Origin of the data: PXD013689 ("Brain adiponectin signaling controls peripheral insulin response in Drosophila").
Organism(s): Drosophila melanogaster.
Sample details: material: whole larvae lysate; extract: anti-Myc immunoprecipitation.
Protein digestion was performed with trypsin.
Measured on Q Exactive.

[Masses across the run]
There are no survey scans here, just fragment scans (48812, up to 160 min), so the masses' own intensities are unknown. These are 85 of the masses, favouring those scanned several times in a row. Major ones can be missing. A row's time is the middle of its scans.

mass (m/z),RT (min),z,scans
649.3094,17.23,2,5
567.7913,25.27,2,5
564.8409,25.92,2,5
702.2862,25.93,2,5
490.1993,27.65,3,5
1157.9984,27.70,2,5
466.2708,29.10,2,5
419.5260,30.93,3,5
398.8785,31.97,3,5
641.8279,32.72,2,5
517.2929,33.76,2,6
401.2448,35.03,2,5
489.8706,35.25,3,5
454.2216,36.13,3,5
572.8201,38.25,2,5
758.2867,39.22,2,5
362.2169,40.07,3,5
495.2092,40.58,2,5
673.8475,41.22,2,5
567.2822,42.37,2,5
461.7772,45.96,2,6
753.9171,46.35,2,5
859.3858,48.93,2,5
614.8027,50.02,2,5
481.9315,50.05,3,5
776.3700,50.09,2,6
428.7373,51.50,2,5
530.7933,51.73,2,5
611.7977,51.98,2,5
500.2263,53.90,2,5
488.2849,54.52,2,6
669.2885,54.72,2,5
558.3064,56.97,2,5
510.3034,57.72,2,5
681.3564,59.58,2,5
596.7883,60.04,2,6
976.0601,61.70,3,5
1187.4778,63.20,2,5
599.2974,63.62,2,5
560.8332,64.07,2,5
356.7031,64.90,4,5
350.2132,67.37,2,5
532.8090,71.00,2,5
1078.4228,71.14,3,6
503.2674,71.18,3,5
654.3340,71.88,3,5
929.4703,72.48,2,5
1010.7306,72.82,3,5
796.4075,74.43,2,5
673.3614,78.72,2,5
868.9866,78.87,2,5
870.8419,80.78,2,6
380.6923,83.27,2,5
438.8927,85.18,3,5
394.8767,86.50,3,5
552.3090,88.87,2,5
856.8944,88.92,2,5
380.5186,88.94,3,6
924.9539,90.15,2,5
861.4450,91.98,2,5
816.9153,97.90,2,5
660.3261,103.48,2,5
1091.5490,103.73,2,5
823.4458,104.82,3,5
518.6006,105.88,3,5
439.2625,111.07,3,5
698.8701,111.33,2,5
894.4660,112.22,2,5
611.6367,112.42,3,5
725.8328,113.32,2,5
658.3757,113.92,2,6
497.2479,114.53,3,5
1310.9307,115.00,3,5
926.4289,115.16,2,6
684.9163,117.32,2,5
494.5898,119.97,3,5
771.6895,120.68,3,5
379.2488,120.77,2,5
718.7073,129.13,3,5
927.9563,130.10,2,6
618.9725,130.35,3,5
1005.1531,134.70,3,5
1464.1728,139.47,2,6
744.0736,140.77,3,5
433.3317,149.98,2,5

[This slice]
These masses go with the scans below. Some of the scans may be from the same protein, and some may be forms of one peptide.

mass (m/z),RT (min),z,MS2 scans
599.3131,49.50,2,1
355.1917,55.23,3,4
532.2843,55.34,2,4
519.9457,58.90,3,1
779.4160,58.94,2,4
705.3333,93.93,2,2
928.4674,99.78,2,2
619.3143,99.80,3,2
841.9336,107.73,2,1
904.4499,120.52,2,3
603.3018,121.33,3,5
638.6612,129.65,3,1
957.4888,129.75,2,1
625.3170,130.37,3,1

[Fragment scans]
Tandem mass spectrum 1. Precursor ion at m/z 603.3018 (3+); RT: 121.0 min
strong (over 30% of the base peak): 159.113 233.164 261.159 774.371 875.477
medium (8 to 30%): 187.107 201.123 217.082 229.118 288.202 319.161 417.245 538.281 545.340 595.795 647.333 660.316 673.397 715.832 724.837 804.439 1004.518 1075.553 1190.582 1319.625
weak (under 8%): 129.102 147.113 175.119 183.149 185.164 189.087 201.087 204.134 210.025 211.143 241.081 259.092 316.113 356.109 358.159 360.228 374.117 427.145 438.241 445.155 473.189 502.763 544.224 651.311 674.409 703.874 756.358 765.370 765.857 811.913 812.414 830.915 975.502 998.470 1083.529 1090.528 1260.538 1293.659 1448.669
Proposed sequence: FIVEEDAEAMQKELR - high
Source protein: Troponin C, isoform 3 (TpnC73F, P47949)
Identified fragments: a2 at 233.164, y13^2 at 774.371, y7 at 875.477, b2 at 261.159, y12^2 at 724.837, y11^2 at 660.316, y6 at 804.439, int(VE) at 229.118, y8 at 1004.518, y2 at 288.202, int(VE-CO) at 201.123, y10 at 1190.582, y5 at 673.397, y9 at 1075.553, y11 at 1319.625, y10^2 at 595.795, y4 at 545.340, y9^2 at 538.281, y12-H2O^2 at 715.832, y3 at 417.245, y1 at 175.119, y7^2 at 438.241, int(EED-H2O) at 356.109, y11-H2O^2 at 651.311, int(EDA) at 316.113, int(EEDA) at 445.155, int(EE) at 259.092, int(EED) at 374.117, y14^2 at 830.915, int(EE-H2O) at 241.081, y13-H2O^2 at 765.370, int(VEED) at 473.189, int(VEE) at 358.159, y12 at 1448.669, int(AE) at 201.087, y13-NH3^2 at 765.857, b3 at 360.228, y8^2 at 502.763

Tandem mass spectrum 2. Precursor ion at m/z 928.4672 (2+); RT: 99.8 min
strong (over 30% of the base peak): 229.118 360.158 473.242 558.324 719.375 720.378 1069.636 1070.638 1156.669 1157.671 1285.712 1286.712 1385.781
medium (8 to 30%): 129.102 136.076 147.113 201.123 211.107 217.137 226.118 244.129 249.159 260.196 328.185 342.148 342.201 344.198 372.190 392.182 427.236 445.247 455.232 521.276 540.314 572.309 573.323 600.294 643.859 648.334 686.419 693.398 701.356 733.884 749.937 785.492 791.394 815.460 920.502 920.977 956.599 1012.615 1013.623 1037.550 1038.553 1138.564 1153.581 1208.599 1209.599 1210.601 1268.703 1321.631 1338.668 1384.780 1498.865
Proposed sequence: LYDKQGN[Deamidated]GFIPTTC[Carbamidomethyl]LK - low
Source protein: Troponin C, isoform 3 (TpnC73F, P47949), if the peptide is right
Identified fragments: y6 at 719.375, y1-H2O at 129.102, b5 at 648.334, y1 at 147.113, a2 at 249.159, y4 at 521.276, b3 at 392.182, y2 at 260.196, y11 at 1208.599, Y immonium at 136.076

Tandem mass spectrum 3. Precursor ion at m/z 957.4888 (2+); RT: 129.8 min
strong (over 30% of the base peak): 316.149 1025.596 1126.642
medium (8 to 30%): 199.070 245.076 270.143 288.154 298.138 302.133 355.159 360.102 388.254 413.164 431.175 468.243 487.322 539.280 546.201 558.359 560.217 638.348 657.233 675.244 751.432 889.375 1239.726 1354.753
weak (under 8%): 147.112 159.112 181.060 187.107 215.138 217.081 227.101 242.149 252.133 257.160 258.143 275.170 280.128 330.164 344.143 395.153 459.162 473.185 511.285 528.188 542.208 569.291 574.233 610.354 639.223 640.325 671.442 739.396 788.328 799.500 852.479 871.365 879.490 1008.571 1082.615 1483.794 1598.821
Proposed sequence: [Acetyl]-SSVDEDLTPEQIAVLQK - high
Source protein: Troponin C, isoform 3 (TpnC73F, P47949)
Identified fragments: y9 at 1025.596, y10 at 1126.642, b3 at 316.149, b3-H2O at 298.138, y3 at 388.254, b4 at 431.175, int(PEQIAV) at 638.348, y5 at 558.359, int(PEQIA) at 539.280, b6 at 675.244, int(SVD) at 302.133, int(PEQ) at 355.159, y4 at 487.322, int(DED) at 360.102, b8 at 889.375, b5 at 560.217, int(PEQI) at 468.243, y12 at 1354.753, y11 at 1239.726, b2-H2O at 199.070, a3 at 288.154, b6-H2O at 657.233, int(DE) at 245.076, b4-H2O at 413.164, y2 at 275.170, y14 at 1598.821, y6 at 671.442, y2-NH3 at 258.143, b7 at 788.328, int(QI) at 242.149, y1 at 147.112, int(DLT) at 330.164, y7 at 799.500, y2-H2O at 257.160, int(SV-CO) at 159.112, b8-H2O at 871.365, b2 at 217.081, int(SV) at 187.107, int(DEDL) at 473.185, y13 at 1483.794, int(LT) at 215.138, b5-H2O at 542.208, y9-NH3 at 1008.571, int(PE) at 227.101, int(VDE) at 344.143

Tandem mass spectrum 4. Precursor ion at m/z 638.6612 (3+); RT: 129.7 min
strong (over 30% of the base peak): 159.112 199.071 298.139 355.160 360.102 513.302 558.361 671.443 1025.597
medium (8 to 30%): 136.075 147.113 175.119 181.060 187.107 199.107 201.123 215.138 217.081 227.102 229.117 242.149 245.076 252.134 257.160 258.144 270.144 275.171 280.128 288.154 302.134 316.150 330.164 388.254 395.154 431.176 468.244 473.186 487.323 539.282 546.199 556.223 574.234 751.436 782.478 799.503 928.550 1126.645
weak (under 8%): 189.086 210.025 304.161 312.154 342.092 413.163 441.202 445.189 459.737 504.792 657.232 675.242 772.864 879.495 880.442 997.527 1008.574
Same neutral mass as scan 3, at another charge and at about the same time. Recurring here: that scan's y2, y3, y4, y5, y6, y7, y9 and y10.
Proposed sequence: [Acetyl]-SSVDEDLTPEQIAVLQK - high
Source protein: Troponin C, isoform 3 (TpnC73F, P47949)
Identified fragments: y9 at 1025.597, int(SV-CO) at 159.112, int(DED) at 360.102, y5 at 558.361, y9^2 at 513.302, int(PEQ) at 355.160, y6 at 671.443, b2-H2O at 199.071, b3-H2O at 298.139, y3 at 388.254, y7 at 799.503, int(PE) at 227.102, b2 at 217.081, int(DE) at 245.076, y4 at 487.323, y10 at 1126.645, b3 at 316.150, y8 at 928.550, int(TP) at 199.107, int(PEQIA) at 539.282, y2-NH3 at 258.144, int(SV) at 187.107, y1 at 147.113, int(SVD) at 302.134, int(DLT) at 330.164, y2 at 275.171, int(PEQI) at 468.244, int(DL-CO) at 201.123, y7-NH3 at 782.478, int(DEDL) at 473.186, int(QI) at 242.149, b4 at 431.176, int(LT) at 215.138, a3 at 288.154, y2-H2O at 257.160, int(DL) at 229.117, y9-NH3^2 at 504.792, b6-H2O at 657.232, int(DLT-H2O) at 312.154, b4-H2O at 413.163, y9-NH3 at 1008.574, a2 at 189.086, b6 at 675.242, int(DED-H2O) at 342.092

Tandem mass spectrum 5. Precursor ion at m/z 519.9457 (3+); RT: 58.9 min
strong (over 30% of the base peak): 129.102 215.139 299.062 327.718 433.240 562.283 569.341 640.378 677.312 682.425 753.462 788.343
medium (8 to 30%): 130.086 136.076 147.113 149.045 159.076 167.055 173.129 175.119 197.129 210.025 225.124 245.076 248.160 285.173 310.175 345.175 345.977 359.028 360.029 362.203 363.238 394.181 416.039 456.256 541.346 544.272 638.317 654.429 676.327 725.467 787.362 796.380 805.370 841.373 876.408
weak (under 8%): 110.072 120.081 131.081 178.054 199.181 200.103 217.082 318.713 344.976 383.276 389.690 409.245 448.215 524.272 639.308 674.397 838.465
Proposed sequence: LIRGELAQDEANTK - high
Source protein: ATP synthase subunit gamma, mitochondrial (ATPsyngamma, O01666)
Identified fragments: b5 at 569.341, b6 at 682.425, y6 at 677.312, b7 at 753.462, y7-NH3 at 788.343, y1-H2O at 129.102, y5 at 562.283, y4 at 433.240, a7 at 725.467, y7 at 805.370, y1 at 147.113, y7-H2O^2 at 394.181, y2 at 248.160, a6 at 654.429, a5 at 541.346, y3 at 362.203, y3-NH3 at 345.175, y7-H2O at 787.362, int(IRGE) at 456.256, y1-NH3 at 130.086, y5-H2O at 544.272, int(DE) at 245.076, y8 at 876.408, b5^2 at 285.173, a2 at 199.181, int(AQ) at 200.103, int(DE-CO) at 217.082, b3 at 383.276
Likely also present: ELGTNDVYK [z=2] - y2 at 310.175, y3 at 409.245, y4 at 524.272, y5 at 638.317, y7 at 796.380

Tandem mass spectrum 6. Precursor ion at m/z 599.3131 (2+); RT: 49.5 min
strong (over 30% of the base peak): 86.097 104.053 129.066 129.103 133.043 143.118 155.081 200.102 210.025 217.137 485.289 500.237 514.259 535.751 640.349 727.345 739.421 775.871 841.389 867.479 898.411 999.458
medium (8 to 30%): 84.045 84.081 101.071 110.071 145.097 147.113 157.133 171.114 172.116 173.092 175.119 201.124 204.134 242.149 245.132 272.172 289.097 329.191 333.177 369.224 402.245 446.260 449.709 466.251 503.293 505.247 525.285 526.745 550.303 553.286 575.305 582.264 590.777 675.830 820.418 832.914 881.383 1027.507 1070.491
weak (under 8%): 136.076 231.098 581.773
Proposed sequence: GLC[Carbamidomethyl]GAVHTGVAR - high
Source protein: ATP synthase subunit gamma, mitochondrial (ATPsyngamma, O01666)
Identified fragments: y6 at 640.349, y9 at 867.479, y10^2 at 514.259, L/I immonium at 86.097, C(cam) immonium at 133.043, a2 at 143.118, y7 at 739.421, y1 at 175.119, y5 at 503.293, y10 at 1027.507, int(C[Carbamidomethyl]GA) at 289.097, H immonium at 110.071, b2 at 171.114, y4 at 402.245

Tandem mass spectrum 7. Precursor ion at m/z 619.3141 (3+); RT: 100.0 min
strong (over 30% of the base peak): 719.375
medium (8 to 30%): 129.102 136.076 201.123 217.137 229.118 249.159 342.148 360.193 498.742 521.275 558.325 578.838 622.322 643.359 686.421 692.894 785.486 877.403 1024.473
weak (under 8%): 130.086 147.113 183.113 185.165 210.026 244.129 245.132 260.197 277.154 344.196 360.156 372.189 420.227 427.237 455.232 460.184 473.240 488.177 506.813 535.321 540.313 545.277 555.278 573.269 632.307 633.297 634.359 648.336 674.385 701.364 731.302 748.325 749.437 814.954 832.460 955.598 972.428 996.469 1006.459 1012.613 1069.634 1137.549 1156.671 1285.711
Proposed sequence: LYDKQGN[Deamidated]GFIPTTC[Carbamidomethyl]LK - fairly high
Source protein: Troponin C, isoform 3 (TpnC73F, P47949)
Identified fragments: y6 at 719.375, y6^2 at 360.193, b9 at 1024.473, y5 at 622.322, Y immonium at 136.076, y4 at 521.275, a2 at 249.159, b8 at 877.403, y1-H2O at 129.102, int(PTTC[Carbamidomethyl]) at 460.184, y6-H2O at 701.364, y3 at 420.227, y1 at 147.113, int(PTTC[Carbamidomethyl]L) at 573.269, y2 at 260.197, b9-H2O at 1006.459, y7 at 832.460, int(DKQ) at 372.189, b2 at 277.154, b5 at 648.336, y1-NH3 at 130.086, int(DK) at 244.129, b10 at 1137.549

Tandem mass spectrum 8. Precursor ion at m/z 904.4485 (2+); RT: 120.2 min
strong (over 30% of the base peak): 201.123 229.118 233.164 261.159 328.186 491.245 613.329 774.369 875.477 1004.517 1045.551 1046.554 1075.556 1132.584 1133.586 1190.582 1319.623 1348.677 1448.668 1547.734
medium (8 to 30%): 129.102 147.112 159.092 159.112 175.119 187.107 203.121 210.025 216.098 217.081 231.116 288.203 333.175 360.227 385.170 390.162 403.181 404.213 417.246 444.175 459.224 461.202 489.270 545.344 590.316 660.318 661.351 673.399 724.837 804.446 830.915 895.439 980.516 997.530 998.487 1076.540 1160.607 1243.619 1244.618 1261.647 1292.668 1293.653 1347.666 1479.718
Same neutral mass as scan 1, at another charge. Recurring here: that scan's y9, y10, y11, y11^2, y12, y12^2, y13^2 and y14^2.
Proposed sequence: FIVEEDAEAMQKELR - high
Source protein: Troponin C, isoform 3 (TpnC73F, P47949)
Identified fragments: int(VE) at 229.118, b2 at 261.159, a2 at 233.164, y12 at 1448.668, y13^2 at 774.369, int(VE-CO) at 201.123, y13 at 1547.734, y11 at 1319.623, y10 at 1190.582, y9 at 1075.556, y7 at 875.477, y8 at 1004.517, y12^2 at 724.837, b3 at 360.227, p-H2O^2 at 895.439, y2 at 288.203, y6 at 804.446, y5 at 673.399, y1 at 175.119, y3 at 417.246, b4 at 489.270, y11^2 at 660.318, y14^2 at 830.915, y4 at 545.344

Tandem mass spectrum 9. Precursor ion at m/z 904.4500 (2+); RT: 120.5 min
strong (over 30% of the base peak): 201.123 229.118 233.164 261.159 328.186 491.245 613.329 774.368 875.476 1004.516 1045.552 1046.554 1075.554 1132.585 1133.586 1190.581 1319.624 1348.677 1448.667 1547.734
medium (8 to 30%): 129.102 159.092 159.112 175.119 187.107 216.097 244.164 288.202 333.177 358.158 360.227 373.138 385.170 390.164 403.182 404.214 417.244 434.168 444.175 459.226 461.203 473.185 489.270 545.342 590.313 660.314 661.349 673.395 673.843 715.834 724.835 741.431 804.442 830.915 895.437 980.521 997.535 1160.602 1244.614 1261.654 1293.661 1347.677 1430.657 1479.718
Same neutral mass as scan 1, at another charge and at about the same time. Recurring here: scan 1's y9, y10, y11, y11^2, y12, y12^2, y13^2 and y14^2.
Proposed sequence: FIVEEDAEAMQKELR - high
Source protein: Troponin C, isoform 3 (TpnC73F, P47949)
Identified fragments: b2 at 261.159, int(VE) at 229.118, a2 at 233.164, y12 at 1448.667, y13^2 at 774.368, y13 at 1547.734, y10 at 1190.581, y11 at 1319.624, y7 at 875.476, y9 at 1075.554, int(VE-CO) at 201.123, y8 at 1004.516, y6 at 804.442, y12^2 at 724.835, y2 at 288.202, p-H2O^2 at 895.437, b3 at 360.227, y5 at 673.395, y3 at 417.244, y11^2 at 660.314, y4 at 545.342, b4 at 489.270, y1 at 175.119, y12-H2O at 1430.657, y14^2 at 830.915, y12-H2O^2 at 715.834, int(VEE) at 358.158, int(VEED) at 473.185

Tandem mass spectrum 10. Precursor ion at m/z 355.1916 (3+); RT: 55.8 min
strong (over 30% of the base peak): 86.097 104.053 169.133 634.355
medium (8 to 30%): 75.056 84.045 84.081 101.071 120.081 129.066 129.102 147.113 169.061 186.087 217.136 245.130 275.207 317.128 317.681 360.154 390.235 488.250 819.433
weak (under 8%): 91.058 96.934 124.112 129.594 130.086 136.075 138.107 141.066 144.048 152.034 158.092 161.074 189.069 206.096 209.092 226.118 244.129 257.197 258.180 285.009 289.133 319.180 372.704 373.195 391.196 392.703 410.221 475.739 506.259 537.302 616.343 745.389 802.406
Proposed sequence: LMGQPFDKK - high
Source protein: Troponin C, isoform 3 (TpnC73F, P47949)
Identified fragments: L/I immonium at 86.097, y5 at 634.355, M immonium at 104.053, a2 at 217.136, Q immonium at 101.071, y2 at 275.207, y1-H2O at 129.102, int(GQ) at 186.087, int(PFD) at 360.154, K-NH3 immonium at 84.081, int(PFDK) at 488.250, Q-NH3 immonium at 84.045, y7 at 819.433, F immonium at 120.081, y1 at 147.113, y3 at 390.235, y5^2 at 317.681, b2 at 245.130, int(MGQ) at 317.128, int(DK) at 244.129, y4 at 537.302, y6-NH3^2 at 373.195, int(MG) at 189.069, y1-NH3 at 130.086, y8^2 at 475.739, int(QP) at 226.118, y6-H2O^2 at 372.704, y5-H2O at 616.343, y2-H2O at 257.197, y2-NH3^2 at 129.594, int(MG-CO) at 161.074, y6-NH3 at 745.389, y7-NH3 at 802.406, y7^2 at 410.221, int(GQ-CO) at 158.092, y2^2 at 138.107, y2-NH3 at 258.180, int(FDK) at 391.196

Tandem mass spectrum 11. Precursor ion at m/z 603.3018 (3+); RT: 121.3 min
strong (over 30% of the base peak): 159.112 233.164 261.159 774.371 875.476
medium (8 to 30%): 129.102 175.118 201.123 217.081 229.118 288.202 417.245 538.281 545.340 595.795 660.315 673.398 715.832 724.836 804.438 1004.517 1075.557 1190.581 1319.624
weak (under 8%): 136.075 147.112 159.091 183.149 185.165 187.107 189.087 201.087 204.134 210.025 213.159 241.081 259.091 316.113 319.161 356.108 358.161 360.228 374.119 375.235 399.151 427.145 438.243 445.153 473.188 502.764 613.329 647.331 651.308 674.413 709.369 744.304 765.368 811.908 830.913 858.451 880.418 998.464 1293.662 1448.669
The same precursor as scan 1 and at about the same time. Shared peaks include that scan's y10, y10^2, y11, y11^2, y12, y12^2, y13^2 and y14^2.
Proposed sequence: FIVEEDAEAMQKELR - high
Source protein: Troponin C, isoform 3 (TpnC73F, P47949)
Identified fragments: a2 at 233.164, y13^2 at 774.371, y7 at 875.476, b2 at 261.159, y12^2 at 724.836, int(VE-CO) at 201.123, int(VE) at 229.118, y11^2 at 660.315, y6 at 804.438, y8 at 1004.517, y2 at 288.202, y10 at 1190.581, y11 at 1319.624, y5 at 673.398, y9 at 1075.557, y12-H2O^2 at 715.832, y9^2 at 538.281, y4 at 545.340, y10^2 at 595.795, y1 at 175.118, y3 at 417.245, int(EED-H2O) at 356.108, y11-H2O^2 at 651.308, int(EEDA) at 445.153, int(EDA) at 316.113, int(IV-CO) at 185.165, int(VEED) at 473.188, int(AE) at 201.087, y7^2 at 438.243, int(EED) at 374.119, y12 at 1448.669, int(EE-H2O) at 241.081, y13-H2O^2 at 765.368, int(EE) at 259.091, int(VEE) at 358.161, b3 at 360.228, y8^2 at 502.764, y14^2 at 830.913, int(IV) at 213.159, y7-NH3 at 858.451

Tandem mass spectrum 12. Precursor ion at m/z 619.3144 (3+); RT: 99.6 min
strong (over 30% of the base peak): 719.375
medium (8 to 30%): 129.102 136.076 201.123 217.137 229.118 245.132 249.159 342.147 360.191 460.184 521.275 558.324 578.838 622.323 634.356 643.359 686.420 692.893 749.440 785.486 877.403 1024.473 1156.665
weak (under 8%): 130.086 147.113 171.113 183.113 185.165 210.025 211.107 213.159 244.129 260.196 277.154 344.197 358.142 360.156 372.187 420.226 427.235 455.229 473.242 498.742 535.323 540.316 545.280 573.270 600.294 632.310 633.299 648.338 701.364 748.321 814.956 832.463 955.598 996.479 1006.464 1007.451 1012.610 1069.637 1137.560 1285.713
The same precursor as scan 7 and at about the same time. The peaks in common include that scan's y1, y2, y3, y4, y5, y6, y6^2 and y7.
Proposed sequence: LYDKQGN[Deamidated]GFIPTTC[Carbamidomethyl]LK - fairly high
Source protein: Troponin C, isoform 3 (TpnC73F, P47949)
Identified fragments: y6 at 719.375, y6^2 at 360.191, b9 at 1024.473, y5 at 622.323, Y immonium at 136.076, a2 at 249.159, y4 at 521.275, y1-H2O at 129.102, b8 at 877.403, int(PTTC[Carbamidomethyl]) at 460.184, y6-H2O at 701.364, int(PTTC[Carbamidomethyl]L) at 573.270, y3 at 420.226, y1 at 147.113, b9-H2O at 1006.464, b9-NH3 at 1007.451, y2 at 260.196, a9 at 996.479, b2 at 277.154, y1-NH3 at 130.086, y7 at 832.463, int(DKQ) at 372.187, b5 at 648.338, b10 at 1137.560, int(DK) at 244.129

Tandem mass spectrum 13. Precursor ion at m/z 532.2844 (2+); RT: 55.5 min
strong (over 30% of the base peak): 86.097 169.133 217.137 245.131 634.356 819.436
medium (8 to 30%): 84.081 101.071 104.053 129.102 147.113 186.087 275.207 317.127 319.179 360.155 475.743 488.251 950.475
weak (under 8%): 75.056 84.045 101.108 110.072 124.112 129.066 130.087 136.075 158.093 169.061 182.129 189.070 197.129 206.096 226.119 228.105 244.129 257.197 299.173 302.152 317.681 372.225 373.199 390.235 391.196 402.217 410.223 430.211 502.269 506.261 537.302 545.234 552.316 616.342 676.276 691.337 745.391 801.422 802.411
Same neutral mass as scan 10, in a different charge state and at about the same time. Shared peaks include that scan's y2, y3, y4, y5, y5^2, y7, y7^2 and y8^2.
Proposed sequence: LMGQPFDKK - high
Source protein: Troponin C, isoform 3 (TpnC73F, P47949)
Identified fragments: a2 at 217.137, y5 at 634.356, y7 at 819.436, L/I immonium at 86.097, b2 at 245.131, y2 at 275.207, int(PFDK) at 488.251, int(PFD) at 360.155, y8 at 950.475, y8^2 at 475.743, y1-H2O at 129.102, Q immonium at 101.071, int(GQ) at 186.087, int(MGQ) at 317.127, K-NH3 immonium at 84.081, y1 at 147.113, M immonium at 104.053, y3 at 390.235, b4 at 430.211, b3 at 302.152, y5-H2O at 616.342, int(DK) at 244.129, y1-NH3 at 130.087, y6-NH3 at 745.391, a4 at 402.217, y2-H2O at 257.197, Q-NH3 immonium at 84.045, y4 at 537.302, y7-NH3 at 802.411, int(QP) at 226.119, y5^2 at 317.681, y7^2 at 410.223, y6-NH3^2 at 373.199, y7-H2O at 801.422, int(FDK) at 391.196, K immonium at 101.108, int(MG) at 189.070, y3-H2O at 372.225, int(GQ-CO) at 158.093

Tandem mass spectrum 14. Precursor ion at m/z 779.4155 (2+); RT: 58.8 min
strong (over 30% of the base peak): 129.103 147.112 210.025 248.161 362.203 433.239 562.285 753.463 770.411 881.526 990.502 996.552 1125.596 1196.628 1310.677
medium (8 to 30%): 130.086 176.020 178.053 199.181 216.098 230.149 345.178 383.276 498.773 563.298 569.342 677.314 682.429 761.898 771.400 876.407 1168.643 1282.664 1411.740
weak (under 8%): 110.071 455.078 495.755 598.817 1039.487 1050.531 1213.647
Same neutral mass as scan 5, at another charge and at about the same time. The peaks in common include scan 5's b7, y1, y2, y3, y4, y5, y6 and y8.
Proposed sequence: LIRGELAQDEANTK - high
Source protein: ATP synthase subunit gamma, mitochondrial (ATPsyngamma, O01666)
Identified fragments: b9 at 996.552, p-H2O^2 at 770.411, b11 at 1196.628, b12 at 1310.677, b10 at 1125.596, y2 at 248.161, y1-H2O at 129.103, y5 at 562.285, y1 at 147.112, y4 at 433.239, y3 at 362.203, b8 at 881.526, b7 at 753.463, b13 at 1411.740, b5 at 569.342, b6 at 682.429, y1-NH3 at 130.086, b10^2 at 563.298, b3 at 383.276, b9^2 at 498.773, y3-NH3 at 345.178, y6 at 677.314, y2-H2O at 230.149, y8 at 876.407, int(NT) at 216.098, a2 at 199.181, b11^2 at 598.817

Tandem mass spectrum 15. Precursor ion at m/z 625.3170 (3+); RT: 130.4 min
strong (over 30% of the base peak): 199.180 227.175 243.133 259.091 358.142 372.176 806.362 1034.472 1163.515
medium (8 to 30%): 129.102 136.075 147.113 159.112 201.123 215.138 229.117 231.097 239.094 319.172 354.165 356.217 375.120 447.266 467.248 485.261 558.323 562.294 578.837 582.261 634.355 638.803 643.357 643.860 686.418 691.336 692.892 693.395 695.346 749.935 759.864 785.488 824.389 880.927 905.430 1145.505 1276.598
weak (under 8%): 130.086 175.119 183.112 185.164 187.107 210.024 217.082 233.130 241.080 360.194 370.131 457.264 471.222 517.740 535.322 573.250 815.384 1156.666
Proposed sequence: ILEELIEEVDEDKSGR - high
Source protein: Troponin C, isoform 3 (TpnC73F, P47949)
Identified fragments: a2 at 199.180, y10 at 1163.515, int(LEE) at 372.176, b2 at 227.175, int(EE) at 259.091, int(LE) at 243.133, y7 at 806.362, y9 at 1034.472, y8 at 905.430, int(LE-CO) at 215.138, int(EV-CO) at 201.123, y11^2 at 638.803, b4 at 485.261, y4 at 447.266, y11 at 1276.598, y6 at 691.336, y10^2 at 582.261, y14^2 at 824.389, int(LEE-H2O) at 354.165, y12^2 at 695.346, int(EV) at 229.117, b3 at 356.217, y13^2 at 759.864, y15^2 at 880.927, y5 at 562.294, b4-H2O at 467.248, y10-H2O at 1145.505, y3 at 319.172, int(EE-CO) at 231.097, y10-H2O^2 at 573.250, y9^2 at 517.740, int(EE-H2O) at 241.080, y14-H2O^2 at 815.384, y1 at 175.119, a4 at 457.264

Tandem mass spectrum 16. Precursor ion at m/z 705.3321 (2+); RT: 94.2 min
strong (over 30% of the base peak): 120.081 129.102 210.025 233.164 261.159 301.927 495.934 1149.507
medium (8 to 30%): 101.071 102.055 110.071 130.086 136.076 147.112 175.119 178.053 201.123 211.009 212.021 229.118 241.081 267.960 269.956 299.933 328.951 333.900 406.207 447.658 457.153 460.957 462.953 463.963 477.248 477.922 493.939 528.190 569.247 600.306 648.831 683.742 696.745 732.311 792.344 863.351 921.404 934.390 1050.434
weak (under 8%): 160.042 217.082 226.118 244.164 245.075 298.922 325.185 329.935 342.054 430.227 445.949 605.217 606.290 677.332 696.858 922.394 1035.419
Relative to scan 8, the neutral mass is about 398.23 Da lighter. Shared peaks include that scan's b2. Shifted by that mass: that scan's y4 to 147.112 (y1 here), y6 to 406.207 (y3 here), y7 to 477.248 (y4 here), y8 to 606.290 (y5 here), y9 to 677.332 (y6 here).
Proposed sequence: FIVEEDAEAMQK - high
Source protein: Troponin C, isoform 3 (TpnC73F, P47949)
Identified fragments: a2 at 233.164, F immonium at 120.081, y10 at 1149.507, b2 at 261.159, y1-H2O at 129.102, y9 at 1050.434, y8 at 921.404, y4 at 477.248, y7 at 792.344, Q immonium at 101.071, E immonium at 102.055, y3 at 406.207, b5-H2O at 600.306, y1 at 147.112, y1-NH3 at 130.086, y6 at 677.332, y5 at 606.290

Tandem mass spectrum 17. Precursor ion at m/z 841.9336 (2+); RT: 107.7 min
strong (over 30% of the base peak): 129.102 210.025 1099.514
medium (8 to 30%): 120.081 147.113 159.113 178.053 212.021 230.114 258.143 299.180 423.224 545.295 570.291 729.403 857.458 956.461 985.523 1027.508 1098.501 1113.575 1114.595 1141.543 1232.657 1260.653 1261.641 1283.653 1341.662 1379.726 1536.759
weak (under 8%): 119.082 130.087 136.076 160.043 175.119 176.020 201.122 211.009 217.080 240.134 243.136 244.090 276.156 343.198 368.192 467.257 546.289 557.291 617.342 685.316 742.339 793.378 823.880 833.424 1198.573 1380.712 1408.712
Proposed sequence: AARPYGIGAQQFFEK - high
Source protein: ATP synthase subunit gamma, mitochondrial (ATPsyngamma, O01666)
Identified fragments: y1-H2O at 129.102, b11 at 1113.575, F immonium at 120.081, y1 at 147.113, b12 at 1260.653, b3 at 299.180, b10 at 985.523, a12 at 1232.657, y2-H2O at 258.143, b9 at 857.458, b14 at 1536.759, y3 at 423.224, y4 at 570.291, b7 at 729.403, y1-NH3 at 130.087, y2 at 276.156, Y immonium at 136.076, p-NH3^2 at 833.424, b11^2 at 557.291

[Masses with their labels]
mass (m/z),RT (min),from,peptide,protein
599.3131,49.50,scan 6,GLC[Carbamidomethyl]GAVHTGVAR,ATPsyngamma
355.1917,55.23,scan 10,LMGQPFDKK,TpnC73F
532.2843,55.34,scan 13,LMGQPFDKK,TpnC73F
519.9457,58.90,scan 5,LIRGELAQDEANTK,ATPsyngamma
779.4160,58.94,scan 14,LIRGELAQDEANTK,ATPsyngamma
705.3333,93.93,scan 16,FIVEEDAEAMQK,TpnC73F
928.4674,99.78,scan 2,LYDKQGN[Deamidated]GFIPTTC[Carbamidomethyl]LK (only a guess),"TpnC73F, if the peptide is right"
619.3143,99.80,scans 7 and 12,LYDKQGN[Deamidated]GFIPTTC[Carbamidomethyl]LK,TpnC73F
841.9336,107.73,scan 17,AARPYGIGAQQFFEK,ATPsyngamma
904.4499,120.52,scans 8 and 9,FIVEEDAEAMQKELR,TpnC73F
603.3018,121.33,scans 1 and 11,FIVEEDAEAMQKELR,TpnC73F
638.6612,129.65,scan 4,[Acetyl]-SSVDEDLTPEQIAVLQK,TpnC73F
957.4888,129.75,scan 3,[Acetyl]-SSVDEDLTPEQIAVLQK,TpnC73F
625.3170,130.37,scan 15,ILEELIEEVDEDKSGR,TpnC73F

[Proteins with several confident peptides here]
- Scans 1, 3, 4, 7, 8, 9, 10, 11, 12, 13, 15 and 16: 6 peptides of Troponin C, isoform 3 (TpnC73F, P47949). These scans cover residues 2-18, 42-66, 79-93 and 98-113 of its 155 residues. Scan 2 may belong here too.
- Scans 5, 6, 14 and 17: 3 peptides of ATP synthase subunit gamma, mitochondrial (ATPsyngamma, O01666). These scans cover residues 66-80 and 103-128 of its 297 residues.